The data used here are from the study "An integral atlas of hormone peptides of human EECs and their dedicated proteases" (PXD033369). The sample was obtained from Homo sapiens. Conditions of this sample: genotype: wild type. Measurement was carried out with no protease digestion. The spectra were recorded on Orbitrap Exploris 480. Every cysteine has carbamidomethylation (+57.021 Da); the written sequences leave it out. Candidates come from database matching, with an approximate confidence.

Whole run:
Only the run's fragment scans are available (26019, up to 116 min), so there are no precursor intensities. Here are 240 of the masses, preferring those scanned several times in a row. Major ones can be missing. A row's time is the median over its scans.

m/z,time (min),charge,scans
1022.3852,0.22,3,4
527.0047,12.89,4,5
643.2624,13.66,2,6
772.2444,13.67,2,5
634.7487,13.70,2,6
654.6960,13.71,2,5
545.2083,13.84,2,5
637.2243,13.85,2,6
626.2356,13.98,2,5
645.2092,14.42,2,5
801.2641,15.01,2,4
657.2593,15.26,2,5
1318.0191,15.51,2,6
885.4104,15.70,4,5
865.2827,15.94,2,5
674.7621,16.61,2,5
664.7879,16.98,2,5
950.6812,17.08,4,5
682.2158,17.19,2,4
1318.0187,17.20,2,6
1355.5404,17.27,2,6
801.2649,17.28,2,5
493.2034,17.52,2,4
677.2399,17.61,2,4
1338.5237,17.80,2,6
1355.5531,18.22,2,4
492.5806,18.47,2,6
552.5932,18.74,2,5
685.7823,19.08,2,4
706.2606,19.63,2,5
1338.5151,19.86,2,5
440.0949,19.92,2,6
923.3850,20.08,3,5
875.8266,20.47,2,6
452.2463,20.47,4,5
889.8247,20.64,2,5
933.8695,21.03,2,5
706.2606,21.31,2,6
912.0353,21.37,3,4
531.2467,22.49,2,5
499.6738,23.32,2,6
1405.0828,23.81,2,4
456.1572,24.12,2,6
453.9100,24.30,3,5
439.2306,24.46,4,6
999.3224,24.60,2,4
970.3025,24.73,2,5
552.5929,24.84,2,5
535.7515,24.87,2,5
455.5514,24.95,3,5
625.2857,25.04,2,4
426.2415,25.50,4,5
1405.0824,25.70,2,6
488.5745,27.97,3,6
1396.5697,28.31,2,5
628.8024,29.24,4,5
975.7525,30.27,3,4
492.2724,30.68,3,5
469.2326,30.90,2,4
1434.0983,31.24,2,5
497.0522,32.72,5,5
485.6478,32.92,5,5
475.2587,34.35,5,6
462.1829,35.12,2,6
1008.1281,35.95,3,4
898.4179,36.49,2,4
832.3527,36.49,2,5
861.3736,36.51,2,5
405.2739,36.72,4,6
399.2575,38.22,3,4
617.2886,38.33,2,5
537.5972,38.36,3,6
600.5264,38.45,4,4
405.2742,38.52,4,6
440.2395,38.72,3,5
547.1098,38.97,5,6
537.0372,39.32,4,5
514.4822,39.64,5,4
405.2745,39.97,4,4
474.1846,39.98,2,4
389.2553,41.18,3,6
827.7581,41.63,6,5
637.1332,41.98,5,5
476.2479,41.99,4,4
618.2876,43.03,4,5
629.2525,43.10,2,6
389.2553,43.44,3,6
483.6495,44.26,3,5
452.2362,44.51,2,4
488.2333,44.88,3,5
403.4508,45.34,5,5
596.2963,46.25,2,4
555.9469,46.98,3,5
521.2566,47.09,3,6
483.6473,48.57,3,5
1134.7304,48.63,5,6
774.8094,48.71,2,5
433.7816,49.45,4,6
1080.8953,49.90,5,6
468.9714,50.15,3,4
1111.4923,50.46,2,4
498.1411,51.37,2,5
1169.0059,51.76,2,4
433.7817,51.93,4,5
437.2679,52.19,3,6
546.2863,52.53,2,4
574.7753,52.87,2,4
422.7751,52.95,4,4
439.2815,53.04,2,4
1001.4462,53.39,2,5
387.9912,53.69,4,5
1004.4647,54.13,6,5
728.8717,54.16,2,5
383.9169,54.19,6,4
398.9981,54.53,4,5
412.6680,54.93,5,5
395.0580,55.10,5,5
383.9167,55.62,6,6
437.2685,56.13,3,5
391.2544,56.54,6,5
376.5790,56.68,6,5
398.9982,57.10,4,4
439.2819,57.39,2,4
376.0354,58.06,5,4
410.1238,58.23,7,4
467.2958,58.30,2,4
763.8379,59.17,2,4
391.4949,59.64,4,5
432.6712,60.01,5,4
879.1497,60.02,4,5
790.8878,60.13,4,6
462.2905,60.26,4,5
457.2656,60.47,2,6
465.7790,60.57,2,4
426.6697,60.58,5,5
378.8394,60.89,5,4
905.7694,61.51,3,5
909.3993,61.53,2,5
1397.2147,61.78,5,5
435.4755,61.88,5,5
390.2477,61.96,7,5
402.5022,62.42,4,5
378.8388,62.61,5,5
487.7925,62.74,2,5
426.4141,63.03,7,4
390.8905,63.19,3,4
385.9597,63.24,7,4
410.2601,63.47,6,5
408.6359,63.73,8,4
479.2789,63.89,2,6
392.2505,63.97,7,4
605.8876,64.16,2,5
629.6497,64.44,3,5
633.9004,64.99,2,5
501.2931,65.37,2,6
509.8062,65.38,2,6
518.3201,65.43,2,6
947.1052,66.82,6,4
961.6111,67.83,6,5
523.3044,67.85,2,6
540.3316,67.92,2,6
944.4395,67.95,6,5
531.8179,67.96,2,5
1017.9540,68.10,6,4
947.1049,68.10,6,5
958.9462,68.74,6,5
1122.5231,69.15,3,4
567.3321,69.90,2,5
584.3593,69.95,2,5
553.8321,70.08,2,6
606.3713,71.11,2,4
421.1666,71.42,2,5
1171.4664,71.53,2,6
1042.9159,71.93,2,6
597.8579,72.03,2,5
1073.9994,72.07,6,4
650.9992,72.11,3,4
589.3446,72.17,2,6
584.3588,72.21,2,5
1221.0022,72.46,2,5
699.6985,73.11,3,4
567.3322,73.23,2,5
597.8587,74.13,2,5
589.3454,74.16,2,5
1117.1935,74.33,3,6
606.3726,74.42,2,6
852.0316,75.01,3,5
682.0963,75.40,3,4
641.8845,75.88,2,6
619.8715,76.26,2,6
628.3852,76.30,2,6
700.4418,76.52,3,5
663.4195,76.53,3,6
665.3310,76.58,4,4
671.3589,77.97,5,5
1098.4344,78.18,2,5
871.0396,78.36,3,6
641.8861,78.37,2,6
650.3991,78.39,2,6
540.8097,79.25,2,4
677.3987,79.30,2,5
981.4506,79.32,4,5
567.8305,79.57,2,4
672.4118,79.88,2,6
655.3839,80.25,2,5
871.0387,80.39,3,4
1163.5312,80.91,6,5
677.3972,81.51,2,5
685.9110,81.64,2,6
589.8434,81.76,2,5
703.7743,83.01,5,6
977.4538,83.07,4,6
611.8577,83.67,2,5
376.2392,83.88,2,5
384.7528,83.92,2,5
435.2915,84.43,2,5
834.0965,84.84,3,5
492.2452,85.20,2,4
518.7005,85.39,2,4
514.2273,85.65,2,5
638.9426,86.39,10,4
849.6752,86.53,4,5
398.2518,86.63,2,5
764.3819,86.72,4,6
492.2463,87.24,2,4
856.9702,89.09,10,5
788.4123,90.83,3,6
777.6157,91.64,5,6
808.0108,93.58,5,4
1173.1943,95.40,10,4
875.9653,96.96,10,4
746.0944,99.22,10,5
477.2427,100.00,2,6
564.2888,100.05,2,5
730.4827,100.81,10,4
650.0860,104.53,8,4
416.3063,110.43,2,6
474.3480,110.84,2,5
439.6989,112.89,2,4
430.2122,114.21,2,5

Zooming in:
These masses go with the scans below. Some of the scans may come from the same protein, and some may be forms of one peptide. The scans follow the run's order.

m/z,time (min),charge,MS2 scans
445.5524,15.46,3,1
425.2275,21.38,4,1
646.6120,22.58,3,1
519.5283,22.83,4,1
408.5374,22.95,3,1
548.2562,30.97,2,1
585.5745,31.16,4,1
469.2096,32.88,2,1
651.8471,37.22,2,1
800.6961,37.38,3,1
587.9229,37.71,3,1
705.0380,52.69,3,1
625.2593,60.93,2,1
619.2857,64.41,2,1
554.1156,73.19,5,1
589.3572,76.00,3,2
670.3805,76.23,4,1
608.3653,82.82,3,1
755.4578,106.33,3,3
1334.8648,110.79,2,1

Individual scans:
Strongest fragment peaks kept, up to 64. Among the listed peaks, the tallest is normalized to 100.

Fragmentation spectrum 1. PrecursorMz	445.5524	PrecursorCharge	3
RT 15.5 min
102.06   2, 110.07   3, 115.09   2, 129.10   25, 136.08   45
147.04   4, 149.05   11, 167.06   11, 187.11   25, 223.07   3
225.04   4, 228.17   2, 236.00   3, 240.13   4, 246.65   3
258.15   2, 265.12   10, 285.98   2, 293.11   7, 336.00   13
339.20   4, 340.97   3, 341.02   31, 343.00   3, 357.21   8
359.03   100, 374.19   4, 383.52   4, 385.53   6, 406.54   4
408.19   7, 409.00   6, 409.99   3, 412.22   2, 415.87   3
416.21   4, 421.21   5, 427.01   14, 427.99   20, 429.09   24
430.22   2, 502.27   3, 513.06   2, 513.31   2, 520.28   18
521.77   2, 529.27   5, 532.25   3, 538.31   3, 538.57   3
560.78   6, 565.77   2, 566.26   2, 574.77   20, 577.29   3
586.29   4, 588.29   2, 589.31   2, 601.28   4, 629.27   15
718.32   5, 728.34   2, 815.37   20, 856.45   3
Candidates, best first:
* YEKVPGEKGCPA (very strong)
Marked peaks:
  102.06 imm. E
  136.08 imm. Y
  187.11 y2
  265.12 a2
  293.11 b2
  339.20 internal-EKV-H2O
  357.21 internal-EKV
  408.19 y8^2
  421.21 b3
  502.27 b4-H2O
  520.28 b4
  521.77 y10^2
  532.25 y5
  565.77 b10-H2O^2
  566.26 b10-NH3^2
  574.77 b10^2
  577.29 y11-H2O^2
  586.29 y11^2
  629.27 internal-PGEKGC
  718.32 y7
  815.37 y8

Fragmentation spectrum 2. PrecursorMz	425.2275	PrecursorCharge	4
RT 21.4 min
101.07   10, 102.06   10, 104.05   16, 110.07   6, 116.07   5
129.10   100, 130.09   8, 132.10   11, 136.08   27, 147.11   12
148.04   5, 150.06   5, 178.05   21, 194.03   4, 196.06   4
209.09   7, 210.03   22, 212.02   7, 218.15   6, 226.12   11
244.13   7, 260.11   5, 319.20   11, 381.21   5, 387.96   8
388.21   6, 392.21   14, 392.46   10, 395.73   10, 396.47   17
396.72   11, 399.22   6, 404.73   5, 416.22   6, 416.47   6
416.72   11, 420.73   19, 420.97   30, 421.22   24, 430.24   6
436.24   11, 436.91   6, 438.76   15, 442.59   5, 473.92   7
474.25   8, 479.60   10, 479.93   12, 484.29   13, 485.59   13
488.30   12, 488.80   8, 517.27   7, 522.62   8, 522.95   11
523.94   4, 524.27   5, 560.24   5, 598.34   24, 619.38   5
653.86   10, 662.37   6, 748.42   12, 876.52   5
Candidates, best first: none found

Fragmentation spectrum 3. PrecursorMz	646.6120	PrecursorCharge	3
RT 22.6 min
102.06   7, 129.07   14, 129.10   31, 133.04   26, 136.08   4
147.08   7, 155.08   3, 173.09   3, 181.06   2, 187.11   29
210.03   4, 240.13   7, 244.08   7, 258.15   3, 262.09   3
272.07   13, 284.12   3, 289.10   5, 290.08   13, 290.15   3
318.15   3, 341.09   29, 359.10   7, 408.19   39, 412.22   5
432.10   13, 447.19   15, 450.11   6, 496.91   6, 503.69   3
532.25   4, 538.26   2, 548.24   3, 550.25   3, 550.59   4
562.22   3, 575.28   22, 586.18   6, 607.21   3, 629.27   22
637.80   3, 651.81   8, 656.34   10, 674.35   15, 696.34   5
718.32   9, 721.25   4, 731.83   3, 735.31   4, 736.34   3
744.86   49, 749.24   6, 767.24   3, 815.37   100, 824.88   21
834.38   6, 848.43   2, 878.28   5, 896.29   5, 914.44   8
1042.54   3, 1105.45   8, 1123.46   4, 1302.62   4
Relative to scan 1, the neutral mass is about 603.18 Da heavier. The peaks in common include that scan's y2, y5, y7, y8 and y8^2. Moved by the same mass: that scan's b2 to 896.29 (b7 here), b4 to 1123.46 (b9 here).
Candidates, best first:
* ECCPGYEKVPGEKGCPA (very strong)
Marked peaks:
  102.06 a1
  133.04 imm. C(cam)
  136.08 imm. Y
  155.08 internal-PG
  187.11 y2
  240.13 internal-EK-H2O
  258.15 internal-EK
  262.09 a2
  272.07 b2-H2O
  284.12 internal-PGE
  290.08 b2
  318.15 internal-PGY
  408.19 y8^2
  412.22 internal-PGEK
  432.10 b3-H2O
  447.19 internal-PGYE
  450.11 b3
  496.91 y14^3
  503.69 b8-H2O^2
  532.25 y5
  550.25 y15^3
  550.59 y15^3+i
  562.22 b9^2
  575.28 internal-PGYEK
  586.18 b5-H2O
  629.27 internal-PGEKGC
  674.35 internal-PGYEKV
  696.34 y13^2
  718.32 y7
  736.34 y14-NH3^2
  744.86 y14^2
  749.24 b6-H2O
  767.24 b6
  815.37 y8
  824.88 y15^2
  878.28 b7-H2O
  896.29 b7
  914.44 y9
  1042.54 y10
  1105.45 b9-H2O
  1123.46 b9

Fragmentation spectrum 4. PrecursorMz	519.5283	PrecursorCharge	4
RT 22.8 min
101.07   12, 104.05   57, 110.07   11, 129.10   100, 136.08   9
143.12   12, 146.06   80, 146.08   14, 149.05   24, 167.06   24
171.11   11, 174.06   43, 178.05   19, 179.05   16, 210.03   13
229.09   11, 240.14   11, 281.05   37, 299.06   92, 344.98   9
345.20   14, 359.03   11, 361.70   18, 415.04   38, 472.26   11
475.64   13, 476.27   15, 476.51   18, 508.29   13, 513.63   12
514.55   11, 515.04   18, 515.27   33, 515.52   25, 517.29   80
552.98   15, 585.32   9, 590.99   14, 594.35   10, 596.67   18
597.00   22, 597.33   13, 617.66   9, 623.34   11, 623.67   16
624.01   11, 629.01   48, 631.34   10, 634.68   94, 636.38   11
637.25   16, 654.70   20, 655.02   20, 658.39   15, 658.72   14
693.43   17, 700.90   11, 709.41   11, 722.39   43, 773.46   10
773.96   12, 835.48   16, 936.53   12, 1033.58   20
Candidates, best first:
* [Acetyl]-MNNQKQQKPTLSGQRFK (very strong)
Marked peaks:
  101.07 imm. Q
  104.05 imm. M
  129.10 y1-H2O
  146.06 a1
  174.06 b1
  345.20 y9^3
  361.70 y6^2
  476.27 y16^4
  476.51 y16^4+i
  508.29 y9-H2O^2
  515.27 prec-NH3^4
  515.52 prec-NH3^4+i
  517.29 y9^2
  596.67 y15^3
  597.00 y15^3+i
  634.68 y16^3
  636.38 y11-H2O^2
  709.41 y12^2
  722.39 y6
  773.46 y13^2
  773.96 y13^2+i
  835.48 y7
  936.53 y8
  1033.58 y9

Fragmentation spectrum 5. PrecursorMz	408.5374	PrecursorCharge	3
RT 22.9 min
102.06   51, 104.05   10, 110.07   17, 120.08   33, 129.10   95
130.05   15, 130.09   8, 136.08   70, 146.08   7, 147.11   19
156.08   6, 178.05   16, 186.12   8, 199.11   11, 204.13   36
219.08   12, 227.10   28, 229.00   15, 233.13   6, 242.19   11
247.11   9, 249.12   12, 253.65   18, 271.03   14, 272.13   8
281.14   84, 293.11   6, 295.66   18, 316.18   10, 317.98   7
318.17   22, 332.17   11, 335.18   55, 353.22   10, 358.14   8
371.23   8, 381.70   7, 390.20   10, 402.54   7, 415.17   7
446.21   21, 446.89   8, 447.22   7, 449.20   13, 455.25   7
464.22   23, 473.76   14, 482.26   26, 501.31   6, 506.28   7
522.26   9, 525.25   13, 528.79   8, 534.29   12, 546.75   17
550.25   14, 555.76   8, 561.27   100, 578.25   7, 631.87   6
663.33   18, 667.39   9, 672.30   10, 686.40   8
Candidates, best first:
* LKEYEPEMGK (very strong)
Marked peaks:
  102.06 imm. E
  104.05 imm. M
  129.10 y1-H2O
  130.09 y1-NH3
  136.08 imm. Y
  147.11 y1
  186.12 y2-H2O
  199.11 internal-EP-CO
  204.13 y2
  227.10 internal-EP
  242.19 b2
  272.13 y5-H2O^2
  281.14 y5^2
  293.11 internal-EY
  332.17 b5^2
  335.18 y3
  353.22 b3-H2O
  358.14 internal-PEM
  371.23 b3
  402.54 prec-H2O^3
  446.21 y4-H2O
  464.22 y4
  534.29 b4
  546.75 y9-H2O^2
  550.25 internal-KEYE
  555.76 y9^2
  561.27 y5
  663.33 b5
  672.30 y6-H2O

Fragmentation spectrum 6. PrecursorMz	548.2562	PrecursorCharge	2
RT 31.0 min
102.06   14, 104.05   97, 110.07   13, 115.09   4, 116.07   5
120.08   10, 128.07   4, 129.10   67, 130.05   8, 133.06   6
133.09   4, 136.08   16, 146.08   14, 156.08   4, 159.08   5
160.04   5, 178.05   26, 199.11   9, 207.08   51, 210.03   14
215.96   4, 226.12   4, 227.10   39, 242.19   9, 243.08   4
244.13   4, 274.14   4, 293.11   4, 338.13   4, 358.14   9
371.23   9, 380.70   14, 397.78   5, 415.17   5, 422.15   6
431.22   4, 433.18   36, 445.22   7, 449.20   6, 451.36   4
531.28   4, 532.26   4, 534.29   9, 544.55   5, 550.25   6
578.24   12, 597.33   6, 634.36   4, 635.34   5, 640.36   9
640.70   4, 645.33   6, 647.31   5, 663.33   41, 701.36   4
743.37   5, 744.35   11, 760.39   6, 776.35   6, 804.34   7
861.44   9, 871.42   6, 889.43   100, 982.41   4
Compared with scan 5, this peptide measures about 128.09 Da lighter. The peaks in common include scan 5's b2, b3, b4 and b5. Moved by the same mass: that scan's y3 to 207.08 (y2 here), y5 to 433.18 (y4 here).
Candidates, best first:
* LKEYEPEMG (very strong)
Marked peaks:
  102.06 imm. E
  104.05 imm. M
  136.08 imm. Y
  199.11 internal-EP-CO
  207.08 y2
  227.10 internal-EP
  242.19 b2
  293.11 internal-EY
  358.14 internal-PEM
  371.23 b3
  380.70 b6^2
  415.17 y4-H2O
  422.15 internal-EYE
  433.18 y4
  445.22 b7^2
  534.29 b4
  550.25 internal-KEYE
  635.34 a5
  645.33 b5-H2O
  663.33 b5
  760.39 b6
  861.44 a7
  871.42 b7-H2O
  889.43 b7
  982.41 y8

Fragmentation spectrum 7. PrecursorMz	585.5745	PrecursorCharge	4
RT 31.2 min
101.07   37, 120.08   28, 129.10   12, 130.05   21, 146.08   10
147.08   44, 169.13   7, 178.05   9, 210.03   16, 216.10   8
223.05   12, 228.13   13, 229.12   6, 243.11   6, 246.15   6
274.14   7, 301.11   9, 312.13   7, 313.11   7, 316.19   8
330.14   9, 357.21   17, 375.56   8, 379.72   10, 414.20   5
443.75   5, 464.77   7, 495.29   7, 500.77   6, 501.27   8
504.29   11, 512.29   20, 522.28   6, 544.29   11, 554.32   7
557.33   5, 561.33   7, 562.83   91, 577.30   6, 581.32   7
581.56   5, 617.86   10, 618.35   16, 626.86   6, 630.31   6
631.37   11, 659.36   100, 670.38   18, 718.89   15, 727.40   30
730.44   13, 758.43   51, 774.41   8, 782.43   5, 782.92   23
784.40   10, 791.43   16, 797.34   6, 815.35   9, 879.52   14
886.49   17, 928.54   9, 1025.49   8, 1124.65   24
Candidates, best first:
* IRGGGAFVQNSQPVAVRGGGGKQV (strong)
Marked peaks:
  101.07 imm. Q
  120.08 imm. F
  216.10 internal-SQ
  228.13 y2-H2O
  229.12 y2-NH3
  243.11 internal-QN
  246.15 y2
  312.13 internal-QNS-H2O
  330.14 internal-QNS
  357.21 y3-NH3
  375.56 y12^3
  379.72 b8^2
  443.75 b9^2
  464.77 y10^2
  500.77 b10^2
  512.29 b6
  544.29 b11^2
  554.32 y12-NH3^2
  562.83 y12^2
  618.35 y13-NH3^2
  626.86 y13^2
  631.37 a7
  659.36 b7
  670.38 y14^2
  718.89 y15-NH3^2
  727.40 y15^2
  730.44 a8
  758.43 b8
  782.43 b16-H2O^2
  782.92 b16-NH3^2
  791.43 b16^2
  886.49 b9
  928.54 y10
  1124.65 y12

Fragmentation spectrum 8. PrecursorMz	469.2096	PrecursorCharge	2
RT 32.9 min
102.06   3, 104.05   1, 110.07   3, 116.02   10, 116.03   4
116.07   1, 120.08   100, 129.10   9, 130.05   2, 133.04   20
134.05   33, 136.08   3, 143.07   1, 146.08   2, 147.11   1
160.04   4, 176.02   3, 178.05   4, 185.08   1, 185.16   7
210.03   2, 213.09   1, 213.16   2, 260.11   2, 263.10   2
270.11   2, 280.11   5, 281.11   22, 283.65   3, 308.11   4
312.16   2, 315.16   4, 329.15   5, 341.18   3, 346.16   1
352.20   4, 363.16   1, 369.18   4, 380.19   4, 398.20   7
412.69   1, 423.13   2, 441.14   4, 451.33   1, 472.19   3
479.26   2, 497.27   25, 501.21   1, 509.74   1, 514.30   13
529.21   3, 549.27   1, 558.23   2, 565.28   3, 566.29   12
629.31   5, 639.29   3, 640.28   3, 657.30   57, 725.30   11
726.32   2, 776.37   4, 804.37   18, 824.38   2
Candidates, best first:
* KGPDVCFD (very strong)
Marked peaks:
  116.03 y1-H2O
  120.08 imm. F
  133.04 imm. C(cam)
  134.05 y1
  213.09 internal-PD
  260.11 internal-VC
  263.10 y2-H2O
  270.11 internal-GPD
  280.11 internal-CF-CO
  281.11 y2
  308.11 internal-CF
  312.16 internal-PDV
  329.15 b6^2
  369.18 internal-GPDV
  380.19 b4-H2O
  398.20 b4
  423.13 y3-H2O
  441.14 y3
  472.19 internal-PDVC
  479.26 b5-H2O
  497.27 b5
  629.31 a6
  639.29 b6-H2O
  640.28 b6-NH3
  657.30 b6
  776.37 a7
  804.37 b7

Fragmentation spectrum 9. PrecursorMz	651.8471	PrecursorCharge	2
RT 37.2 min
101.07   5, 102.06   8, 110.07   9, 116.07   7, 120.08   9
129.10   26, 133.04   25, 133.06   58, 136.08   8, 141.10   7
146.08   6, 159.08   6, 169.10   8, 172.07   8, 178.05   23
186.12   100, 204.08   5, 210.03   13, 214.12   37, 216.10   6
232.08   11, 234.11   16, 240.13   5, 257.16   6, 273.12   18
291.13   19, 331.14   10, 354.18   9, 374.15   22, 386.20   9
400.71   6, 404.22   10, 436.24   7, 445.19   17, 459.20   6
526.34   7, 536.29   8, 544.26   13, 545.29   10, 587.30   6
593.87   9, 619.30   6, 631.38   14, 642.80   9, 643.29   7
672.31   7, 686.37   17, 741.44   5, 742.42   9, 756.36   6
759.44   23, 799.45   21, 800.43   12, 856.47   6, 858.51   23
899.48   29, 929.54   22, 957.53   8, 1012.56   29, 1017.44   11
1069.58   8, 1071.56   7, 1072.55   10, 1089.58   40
Candidates, best first:
* NVCAVQKVIGTN (very strong)
Marked peaks:
  101.07 imm. Q
  133.04 imm. C(cam)
  133.06 y1
  159.08 internal-GT
  186.12 a2
  204.08 internal-CA-CO
  214.12 b2
  216.10 y2-H2O
  232.08 internal-CA
  234.11 y2
  257.16 internal-QK
  273.12 y3-H2O
  291.13 y3
  331.14 internal-VCA
  374.15 b3
  386.20 y4-H2O
  400.71 b7^2
  404.22 y4
  445.19 b4
  459.20 internal-CAVQ
  536.29 y10-H2O^2
  544.26 b5
  545.29 y10^2
  631.38 y6
  672.31 b6
  759.44 y7
  858.51 y8
  899.48 b8
  929.54 y9
  1012.56 b9
  1069.58 b10
  1071.56 y10-H2O
  1072.55 y10-NH3
  1089.58 y10

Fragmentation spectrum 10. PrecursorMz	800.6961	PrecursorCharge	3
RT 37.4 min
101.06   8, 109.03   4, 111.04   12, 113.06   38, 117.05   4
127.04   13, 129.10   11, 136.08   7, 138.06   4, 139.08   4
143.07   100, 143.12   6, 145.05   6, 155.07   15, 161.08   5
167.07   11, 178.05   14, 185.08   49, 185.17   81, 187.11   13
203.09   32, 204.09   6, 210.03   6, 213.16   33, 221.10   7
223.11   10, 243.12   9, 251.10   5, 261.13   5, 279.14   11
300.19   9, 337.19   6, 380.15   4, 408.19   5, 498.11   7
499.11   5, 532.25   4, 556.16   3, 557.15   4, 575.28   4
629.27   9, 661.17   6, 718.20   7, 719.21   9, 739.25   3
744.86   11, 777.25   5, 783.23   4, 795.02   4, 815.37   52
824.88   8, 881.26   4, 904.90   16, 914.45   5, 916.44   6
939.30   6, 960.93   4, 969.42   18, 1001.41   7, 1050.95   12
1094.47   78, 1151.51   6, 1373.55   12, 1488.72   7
Relative to scan 3, the neutral mass is about 462.25 Da heavier. Recurring here: scan 3's y2, y5, y8, y8^2, y9, y14^2 and y15^2.
Candidates, best first:
* VISYECCPGYEKVPGEKGCPA (very strong)
Marked peaks:
  136.08 imm. Y
  185.17 a2
  187.11 y2
  213.16 b2
  223.11 internal-SY-CO
  251.10 internal-SY
  300.19 b3
  380.15 internal-SYE
  408.19 y8^2
  532.25 y5
  575.28 internal-PGYEK
  629.27 internal-PGEKGC
  744.86 y14^2
  795.02 prec-NH3^3
  815.37 y8
  824.88 y15^2
  904.90 y16^2
  914.45 y9
  969.42 y17^2
  1050.95 y18^2
  1094.47 y19^2
  1488.72 y14

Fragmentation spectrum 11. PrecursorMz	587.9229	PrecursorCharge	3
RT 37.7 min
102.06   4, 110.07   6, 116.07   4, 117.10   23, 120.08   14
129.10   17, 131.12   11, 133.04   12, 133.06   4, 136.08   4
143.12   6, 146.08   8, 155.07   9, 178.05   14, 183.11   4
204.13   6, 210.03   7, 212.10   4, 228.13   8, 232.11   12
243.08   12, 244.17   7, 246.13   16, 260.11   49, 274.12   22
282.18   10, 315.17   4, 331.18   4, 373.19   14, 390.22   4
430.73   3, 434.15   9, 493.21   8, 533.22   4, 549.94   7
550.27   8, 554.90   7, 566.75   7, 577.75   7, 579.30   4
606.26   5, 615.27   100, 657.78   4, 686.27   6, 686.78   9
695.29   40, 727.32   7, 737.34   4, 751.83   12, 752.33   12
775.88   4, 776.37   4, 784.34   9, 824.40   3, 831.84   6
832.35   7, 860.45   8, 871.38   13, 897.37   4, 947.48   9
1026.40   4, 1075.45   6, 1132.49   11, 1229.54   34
Candidates, best first:
* VCLCPGGFSGPHCEKG (very strong)
Marked peaks:
  102.06 imm. E
  110.07 imm. H
  120.08 imm. F
  133.04 imm. C(cam)
  204.13 y2
  212.10 internal-PGG
  232.11 a2
  246.13 internal-CL-CO
  260.11 b2
  274.12 internal-CL
  315.17 y3-H2O
  373.19 b3
  434.15 internal-CLC
  493.21 y4
  533.22 b4
  554.90 y15^3
  566.75 y11^2
  606.26 y12-H2O^2
  615.27 y12^2
  686.78 y13-NH3^2
  695.29 y13^2
  727.32 y6
  751.83 y14^2
  752.33 y14^2+i
  784.34 y7
  831.84 y15^2
  832.35 y15^2+i
  871.38 y8
  1075.45 y10
  1132.49 b11
  1229.54 y12

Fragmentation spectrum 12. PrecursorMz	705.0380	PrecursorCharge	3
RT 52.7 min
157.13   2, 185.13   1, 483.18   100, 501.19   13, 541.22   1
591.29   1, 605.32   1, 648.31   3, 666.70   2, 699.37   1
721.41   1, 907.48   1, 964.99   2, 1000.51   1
Candidates, best first:
* LADADADLEERLKNLRRD (weak)
Marked peaks:
  157.13 a2
  185.13 b2
  605.32 y15^3
  648.31 b12-NH3^2
  699.37 prec-NH3^3
  721.41 y11^2
  907.48 y15^2
  964.99 y16^2
  1000.51 y17^2

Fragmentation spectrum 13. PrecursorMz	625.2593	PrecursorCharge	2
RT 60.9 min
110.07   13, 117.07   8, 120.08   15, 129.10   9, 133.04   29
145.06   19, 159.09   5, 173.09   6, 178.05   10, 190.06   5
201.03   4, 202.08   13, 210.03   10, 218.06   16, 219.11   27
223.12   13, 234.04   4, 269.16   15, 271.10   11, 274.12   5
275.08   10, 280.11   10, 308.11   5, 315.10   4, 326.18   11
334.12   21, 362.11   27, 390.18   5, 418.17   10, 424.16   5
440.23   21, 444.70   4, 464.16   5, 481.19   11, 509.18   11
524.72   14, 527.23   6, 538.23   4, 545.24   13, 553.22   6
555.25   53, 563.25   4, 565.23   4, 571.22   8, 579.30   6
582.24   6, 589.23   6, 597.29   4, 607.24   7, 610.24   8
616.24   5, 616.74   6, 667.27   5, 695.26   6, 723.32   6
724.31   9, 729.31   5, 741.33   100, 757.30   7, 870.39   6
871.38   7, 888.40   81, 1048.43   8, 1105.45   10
Candidates, best first:
* SGGCFWDNGHL (very strong)
Marked peaks:
  110.07 imm. H
  117.07 a2
  120.08 imm. F
  133.04 imm. C(cam)
  145.06 b2
  159.09 imm. W
  190.06 internal-GC-CO
  202.08 b3
  218.06 internal-GC
  269.16 y2
  275.08 internal-GGC
  280.11 internal-CF-CO
  308.11 internal-CF
  326.18 y3
  334.12 a4
  362.11 b4
  424.16 internal-DNGH
  440.23 y4
  444.70 y7^2
  481.19 a5
  509.18 b5
  524.72 y8^2
  538.23 y5-NH3
  555.25 y5
  616.74 prec-NH3^2
  667.27 a6
  695.26 b6
  723.32 y6-H2O
  724.31 y6-NH3
  741.33 y6
  870.39 y7-H2O
  871.38 y7-NH3
  888.40 y7
  1048.43 y8
  1105.45 y9

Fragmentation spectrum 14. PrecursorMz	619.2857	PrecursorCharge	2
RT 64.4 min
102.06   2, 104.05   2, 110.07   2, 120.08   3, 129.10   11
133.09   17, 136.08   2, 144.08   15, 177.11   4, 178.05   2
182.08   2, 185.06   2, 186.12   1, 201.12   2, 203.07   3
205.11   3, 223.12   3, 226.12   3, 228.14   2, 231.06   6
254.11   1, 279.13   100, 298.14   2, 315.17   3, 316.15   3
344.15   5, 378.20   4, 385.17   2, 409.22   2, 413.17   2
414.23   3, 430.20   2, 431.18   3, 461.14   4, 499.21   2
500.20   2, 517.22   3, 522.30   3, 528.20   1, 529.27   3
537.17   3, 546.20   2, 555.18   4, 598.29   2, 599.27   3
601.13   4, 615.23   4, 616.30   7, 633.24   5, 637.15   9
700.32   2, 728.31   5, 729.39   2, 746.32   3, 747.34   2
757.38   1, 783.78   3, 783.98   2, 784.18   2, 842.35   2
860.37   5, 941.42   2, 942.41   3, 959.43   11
Candidates, best first:
* DDISDSLNVPY (very strong)
Marked peaks:
  136.08 imm. Y
  182.08 y1
  201.12 internal-IS
  203.07 a2
  228.14 internal-LN
  231.06 b2
  279.13 y2
  315.17 internal-SLN
  316.15 a3
  344.15 b3
  378.20 y3
  413.17 b4-H2O
  414.23 internal-SLNV
  430.20 internal-DSLN
  431.18 b4
  528.20 b5-H2O
  546.20 b5
  615.23 b6-H2O
  633.24 b6
  728.31 b7-H2O
  746.32 b7
  842.35 b8-H2O
  860.37 b8
  941.42 b9-H2O
  942.41 b9-NH3
  959.43 b9

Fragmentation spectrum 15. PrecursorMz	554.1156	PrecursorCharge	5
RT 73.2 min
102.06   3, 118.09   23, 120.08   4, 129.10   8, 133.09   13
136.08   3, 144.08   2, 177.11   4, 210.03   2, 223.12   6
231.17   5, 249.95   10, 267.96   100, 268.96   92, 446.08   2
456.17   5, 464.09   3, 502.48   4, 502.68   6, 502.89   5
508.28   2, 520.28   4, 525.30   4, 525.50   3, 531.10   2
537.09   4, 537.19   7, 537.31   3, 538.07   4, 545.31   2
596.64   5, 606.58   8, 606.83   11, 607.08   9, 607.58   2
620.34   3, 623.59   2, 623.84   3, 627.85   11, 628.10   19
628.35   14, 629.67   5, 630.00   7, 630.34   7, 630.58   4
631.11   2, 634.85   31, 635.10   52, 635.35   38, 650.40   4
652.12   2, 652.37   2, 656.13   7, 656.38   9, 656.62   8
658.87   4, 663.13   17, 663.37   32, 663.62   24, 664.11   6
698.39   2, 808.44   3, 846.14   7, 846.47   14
Candidates, best first:
* [Gln->pyro-Glu]-QAEKNVEKKIDKYTEVLKTHGLLV (weak)
Marked peaks:
  102.06 imm. E
  118.09 y1
  136.08 imm. Y
  231.17 y2
  596.64 b15^3
  629.67 b16^3
  630.00 b16^3+i
  846.14 b22^3
  846.47 b22^3+i

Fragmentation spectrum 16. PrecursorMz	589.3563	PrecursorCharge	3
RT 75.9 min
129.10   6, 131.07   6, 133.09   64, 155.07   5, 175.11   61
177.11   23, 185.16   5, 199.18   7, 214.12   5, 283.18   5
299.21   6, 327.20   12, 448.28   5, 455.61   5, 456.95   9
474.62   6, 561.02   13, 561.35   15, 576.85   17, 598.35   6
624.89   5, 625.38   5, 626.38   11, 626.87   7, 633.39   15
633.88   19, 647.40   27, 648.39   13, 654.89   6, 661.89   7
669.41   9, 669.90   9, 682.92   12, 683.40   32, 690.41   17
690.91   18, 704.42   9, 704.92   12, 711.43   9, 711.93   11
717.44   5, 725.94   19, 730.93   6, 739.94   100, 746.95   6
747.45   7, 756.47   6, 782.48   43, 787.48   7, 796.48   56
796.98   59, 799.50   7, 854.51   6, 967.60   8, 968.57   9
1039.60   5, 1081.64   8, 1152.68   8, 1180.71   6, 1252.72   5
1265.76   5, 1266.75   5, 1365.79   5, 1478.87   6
Candidates, best first:
* LLDRKEVLGGVIAGGLVG (very strong)
Marked peaks:
  175.11 y2
  199.18 a2
  214.12 internal-GGV
  327.20 y4-H2O
  626.38 y14-NH3^2
  647.40 b12^2
  682.92 b13^2
  704.42 y15-NH3^2
  704.92 y15-NH3^2+i
  711.43 b14^2
  711.93 b14^2+i
  730.93 b15-H2O^2
  739.94 b15^2
  787.48 b16-H2O^2
  796.48 b16^2
  796.98 b16^2+i
  854.51 b7
  967.60 b8
  1081.64 b10
  1180.71 b11
  1478.87 b15

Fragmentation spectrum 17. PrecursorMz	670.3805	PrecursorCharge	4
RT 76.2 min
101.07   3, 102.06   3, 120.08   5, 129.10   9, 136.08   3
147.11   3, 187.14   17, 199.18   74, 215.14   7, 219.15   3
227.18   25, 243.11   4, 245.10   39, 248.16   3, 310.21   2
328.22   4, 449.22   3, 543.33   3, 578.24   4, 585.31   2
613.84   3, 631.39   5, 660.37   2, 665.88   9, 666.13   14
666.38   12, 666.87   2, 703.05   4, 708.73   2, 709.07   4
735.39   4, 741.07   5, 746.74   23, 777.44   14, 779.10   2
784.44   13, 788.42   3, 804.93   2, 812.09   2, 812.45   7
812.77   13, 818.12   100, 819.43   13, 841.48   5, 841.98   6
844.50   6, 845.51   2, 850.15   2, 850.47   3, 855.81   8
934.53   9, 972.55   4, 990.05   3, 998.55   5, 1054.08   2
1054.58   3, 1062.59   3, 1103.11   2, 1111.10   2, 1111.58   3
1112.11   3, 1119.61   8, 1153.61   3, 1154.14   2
Candidates, best first:
* LITINQQWKPIEELQNVQRVTK (very strong)
Marked peaks:
  101.07 imm. Q
  102.06 imm. E
  129.10 y1-H2O
  147.11 y1
  187.14 internal-IT-CO
  199.18 a2
  215.14 internal-IT
  227.18 b2
  243.11 internal-NQ
  248.16 y2
  310.21 b3-H2O
  328.22 b3
  543.33 y9^2
  613.84 y20^4
  631.39 y5
  665.88 prec-H2O^4
  666.13 prec-NH3^4
  666.38 b6-NH3
  708.73 y17^3
  709.07 y17^3+i
  746.74 y18^3
  777.44 y13^2
  784.44 y19^3
  818.12 y20^3
  841.48 y14^2
  841.98 y14^2+i
  844.50 y7
  855.81 y21^3
  934.53 y15^2
  972.55 y8
  990.05 y16-NH3^2
  998.55 y16^2
  1054.08 y17-NH3^2
  1054.58 y17-NH3^2+i
  1062.59 y17^2
  1111.10 y18-NH3^2
  1119.61 y18^2

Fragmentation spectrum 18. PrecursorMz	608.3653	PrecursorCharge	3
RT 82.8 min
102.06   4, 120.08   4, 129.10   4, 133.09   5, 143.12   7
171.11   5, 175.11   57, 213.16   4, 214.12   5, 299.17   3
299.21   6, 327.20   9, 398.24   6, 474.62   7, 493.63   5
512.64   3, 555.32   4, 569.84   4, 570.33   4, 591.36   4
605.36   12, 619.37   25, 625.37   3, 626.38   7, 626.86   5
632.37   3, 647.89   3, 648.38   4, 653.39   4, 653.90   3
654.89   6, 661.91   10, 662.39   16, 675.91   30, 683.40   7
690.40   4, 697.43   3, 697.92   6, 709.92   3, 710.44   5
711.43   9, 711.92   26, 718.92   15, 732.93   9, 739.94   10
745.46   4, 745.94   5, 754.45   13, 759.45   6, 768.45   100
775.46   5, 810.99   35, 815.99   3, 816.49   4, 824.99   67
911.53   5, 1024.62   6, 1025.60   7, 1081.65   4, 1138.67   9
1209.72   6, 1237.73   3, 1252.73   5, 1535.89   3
Against scan 16, the neutral mass is about 57.03 Da heavier. Shared peaks include scan 16's y2. Shifted by that mass, divided by the ion's charge: scan 16's b7 to 911.53 (b8 here), b8 to 1024.62 (b9 here), b10 to 1138.67 (b11 here), b11 to 1237.73 (b12 here), b12^2 to 675.91 (b13^2 here).
Candidates, best first:
* GLLDRKEVLGGVIAGGLVG (very strong)
Marked peaks:
  102.06 imm. E
  143.12 a2
  171.11 b2
  175.11 y2
  213.16 internal-VL
  214.12 internal-GGV
  299.17 internal-IAGG
  327.20 y4-H2O
  555.32 b5
  569.84 b11^2
  619.37 b12^2
  675.91 b13^2
  711.43 b14^2
  739.94 b15^2
  759.45 b16-H2O^2
  768.45 b16^2
  815.99 b17-H2O^2
  824.99 b17^2
  911.53 b8
  1024.62 b9
  1138.67 b11
  1237.73 b12
  1535.89 b16

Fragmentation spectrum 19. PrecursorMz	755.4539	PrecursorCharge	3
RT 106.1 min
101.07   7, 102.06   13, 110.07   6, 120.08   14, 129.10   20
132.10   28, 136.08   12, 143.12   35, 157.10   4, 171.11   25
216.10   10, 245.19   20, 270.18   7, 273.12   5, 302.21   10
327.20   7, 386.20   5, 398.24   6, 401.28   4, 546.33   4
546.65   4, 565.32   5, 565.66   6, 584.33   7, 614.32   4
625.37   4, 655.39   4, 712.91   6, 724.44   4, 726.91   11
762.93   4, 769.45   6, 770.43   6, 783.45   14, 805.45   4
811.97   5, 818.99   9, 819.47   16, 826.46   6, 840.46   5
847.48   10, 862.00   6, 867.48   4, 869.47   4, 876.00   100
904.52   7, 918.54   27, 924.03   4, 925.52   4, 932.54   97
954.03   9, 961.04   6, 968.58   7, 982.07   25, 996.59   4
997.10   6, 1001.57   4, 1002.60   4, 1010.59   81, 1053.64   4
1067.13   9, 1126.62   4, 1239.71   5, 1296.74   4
Candidates, best first:
* SQGLLDRKEVLGGVIAGGLVGLI (very strong)
Marked peaks:
  101.07 imm. Q
  102.06 imm. E
  129.10 internal-GV-CO
  132.10 y1
  143.12 internal-GL-CO
  157.10 internal-GV
  171.11 internal-GL
  216.10 b2
  245.19 y2
  270.18 internal-VLG
  273.12 b3
  302.21 y3
  327.20 internal-VLGG
  386.20 b4
  401.28 y4
  614.32 b6
  726.91 b14^2
  783.45 b15^2
  847.48 b17^2
  867.48 b18-NH3^2
  876.00 b18^2
  924.03 b19-NH3^2
  932.54 b19^2
  982.07 b20^2
  1001.57 b21-H2O^2
  1010.59 b21^2
  1067.13 b22^2
  1126.62 b10
  1239.71 b11
  1296.74 b12

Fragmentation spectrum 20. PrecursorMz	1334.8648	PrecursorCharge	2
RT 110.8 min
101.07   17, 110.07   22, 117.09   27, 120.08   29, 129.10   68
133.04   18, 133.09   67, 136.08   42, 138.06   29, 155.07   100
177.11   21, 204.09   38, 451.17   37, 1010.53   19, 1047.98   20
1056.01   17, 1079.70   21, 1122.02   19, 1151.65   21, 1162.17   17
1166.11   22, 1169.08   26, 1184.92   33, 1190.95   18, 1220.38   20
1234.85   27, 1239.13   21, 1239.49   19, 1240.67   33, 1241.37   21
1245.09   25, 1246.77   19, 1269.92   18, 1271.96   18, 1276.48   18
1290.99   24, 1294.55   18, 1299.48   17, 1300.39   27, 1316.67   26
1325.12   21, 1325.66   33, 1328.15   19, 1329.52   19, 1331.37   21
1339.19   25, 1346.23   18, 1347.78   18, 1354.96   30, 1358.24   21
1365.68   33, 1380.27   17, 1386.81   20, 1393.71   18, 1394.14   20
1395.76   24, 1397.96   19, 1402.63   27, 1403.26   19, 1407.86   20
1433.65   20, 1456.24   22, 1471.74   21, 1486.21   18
Candidates, best first: unidentified

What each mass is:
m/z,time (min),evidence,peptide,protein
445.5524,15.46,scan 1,YEKVPGEKGCPA,TGFBI
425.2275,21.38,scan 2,unlabelled,-
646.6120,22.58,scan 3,ECCPGYEKVPGEKGCPA,TGFBI
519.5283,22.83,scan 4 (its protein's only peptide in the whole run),[Acetyl]-MNNQKQQKPTLSGQRFK,BZW1 (rests on one peptide)
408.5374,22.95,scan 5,LKEYEPEMGK,ATP2A2 (or a close relative)
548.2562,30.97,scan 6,LKEYEPEMG,ATP2A2 (or a close relative)
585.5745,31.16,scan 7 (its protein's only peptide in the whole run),IRGGGAFVQNSQPVAVRGGGGKQV,KIF5B (rests on one peptide)
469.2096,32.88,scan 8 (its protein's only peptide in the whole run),KGPDVCFD,CACNA2D1 (rests on one peptide)
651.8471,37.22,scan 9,NVCAVQKVIGTN,TGFBI
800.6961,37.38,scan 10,VISYECCPGYEKVPGEKGCPA,TGFBI
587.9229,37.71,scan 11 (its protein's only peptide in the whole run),VCLCPGGFSGPHCEKG,AGRN (rests on one peptide)
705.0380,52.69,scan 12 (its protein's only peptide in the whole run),LADADADLEERLKNLRRD (uncertain),"CHMP2A, if the peptide is right (rests on one peptide)"
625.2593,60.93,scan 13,SGGCFWDNGHL,PIK3IP1
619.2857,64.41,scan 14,DDISDSLNVPY,MEP1B
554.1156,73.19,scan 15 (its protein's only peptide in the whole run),[Gln->pyro-Glu]-QAEKNVEKKIDKYTEVLKTHGLLV (uncertain),"RPL13A, if the peptide is right (rests on one peptide)"
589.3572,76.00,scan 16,LLDRKEVLGGVIAGGLVG,SDC1
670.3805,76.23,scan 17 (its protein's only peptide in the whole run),LITINQQWKPIEELQNVQRVTK,NMES1 (rests on one peptide)
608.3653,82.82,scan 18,GLLDRKEVLGGVIAGGLVG,SDC1
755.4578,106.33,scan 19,SQGLLDRKEVLGGVIAGGLVGLI,SDC1
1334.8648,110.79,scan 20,unlabelled,-

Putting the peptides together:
- Scans 1, 3, 9 and 10: 4 peptides of Transforming growth factor-beta-induced protein ig-h3 (TGFBI, Q15582). These scans cover residues 47-58 and 79-99 of its 683 residues.
- Scans 5 and 6: 2 peptides of Sarcoplasmic/endoplasmic reticulum calcium ATPase 2 (ATP2A2, P16615). These scans cover residues 119-128 of its 1042 residues. Each could also come from a close relative.
- Scans 16, 18 and 19: 3 peptides of Syndecan-1 (SDC1, P18827). These scans cover residues 243-265 of its 310 residues.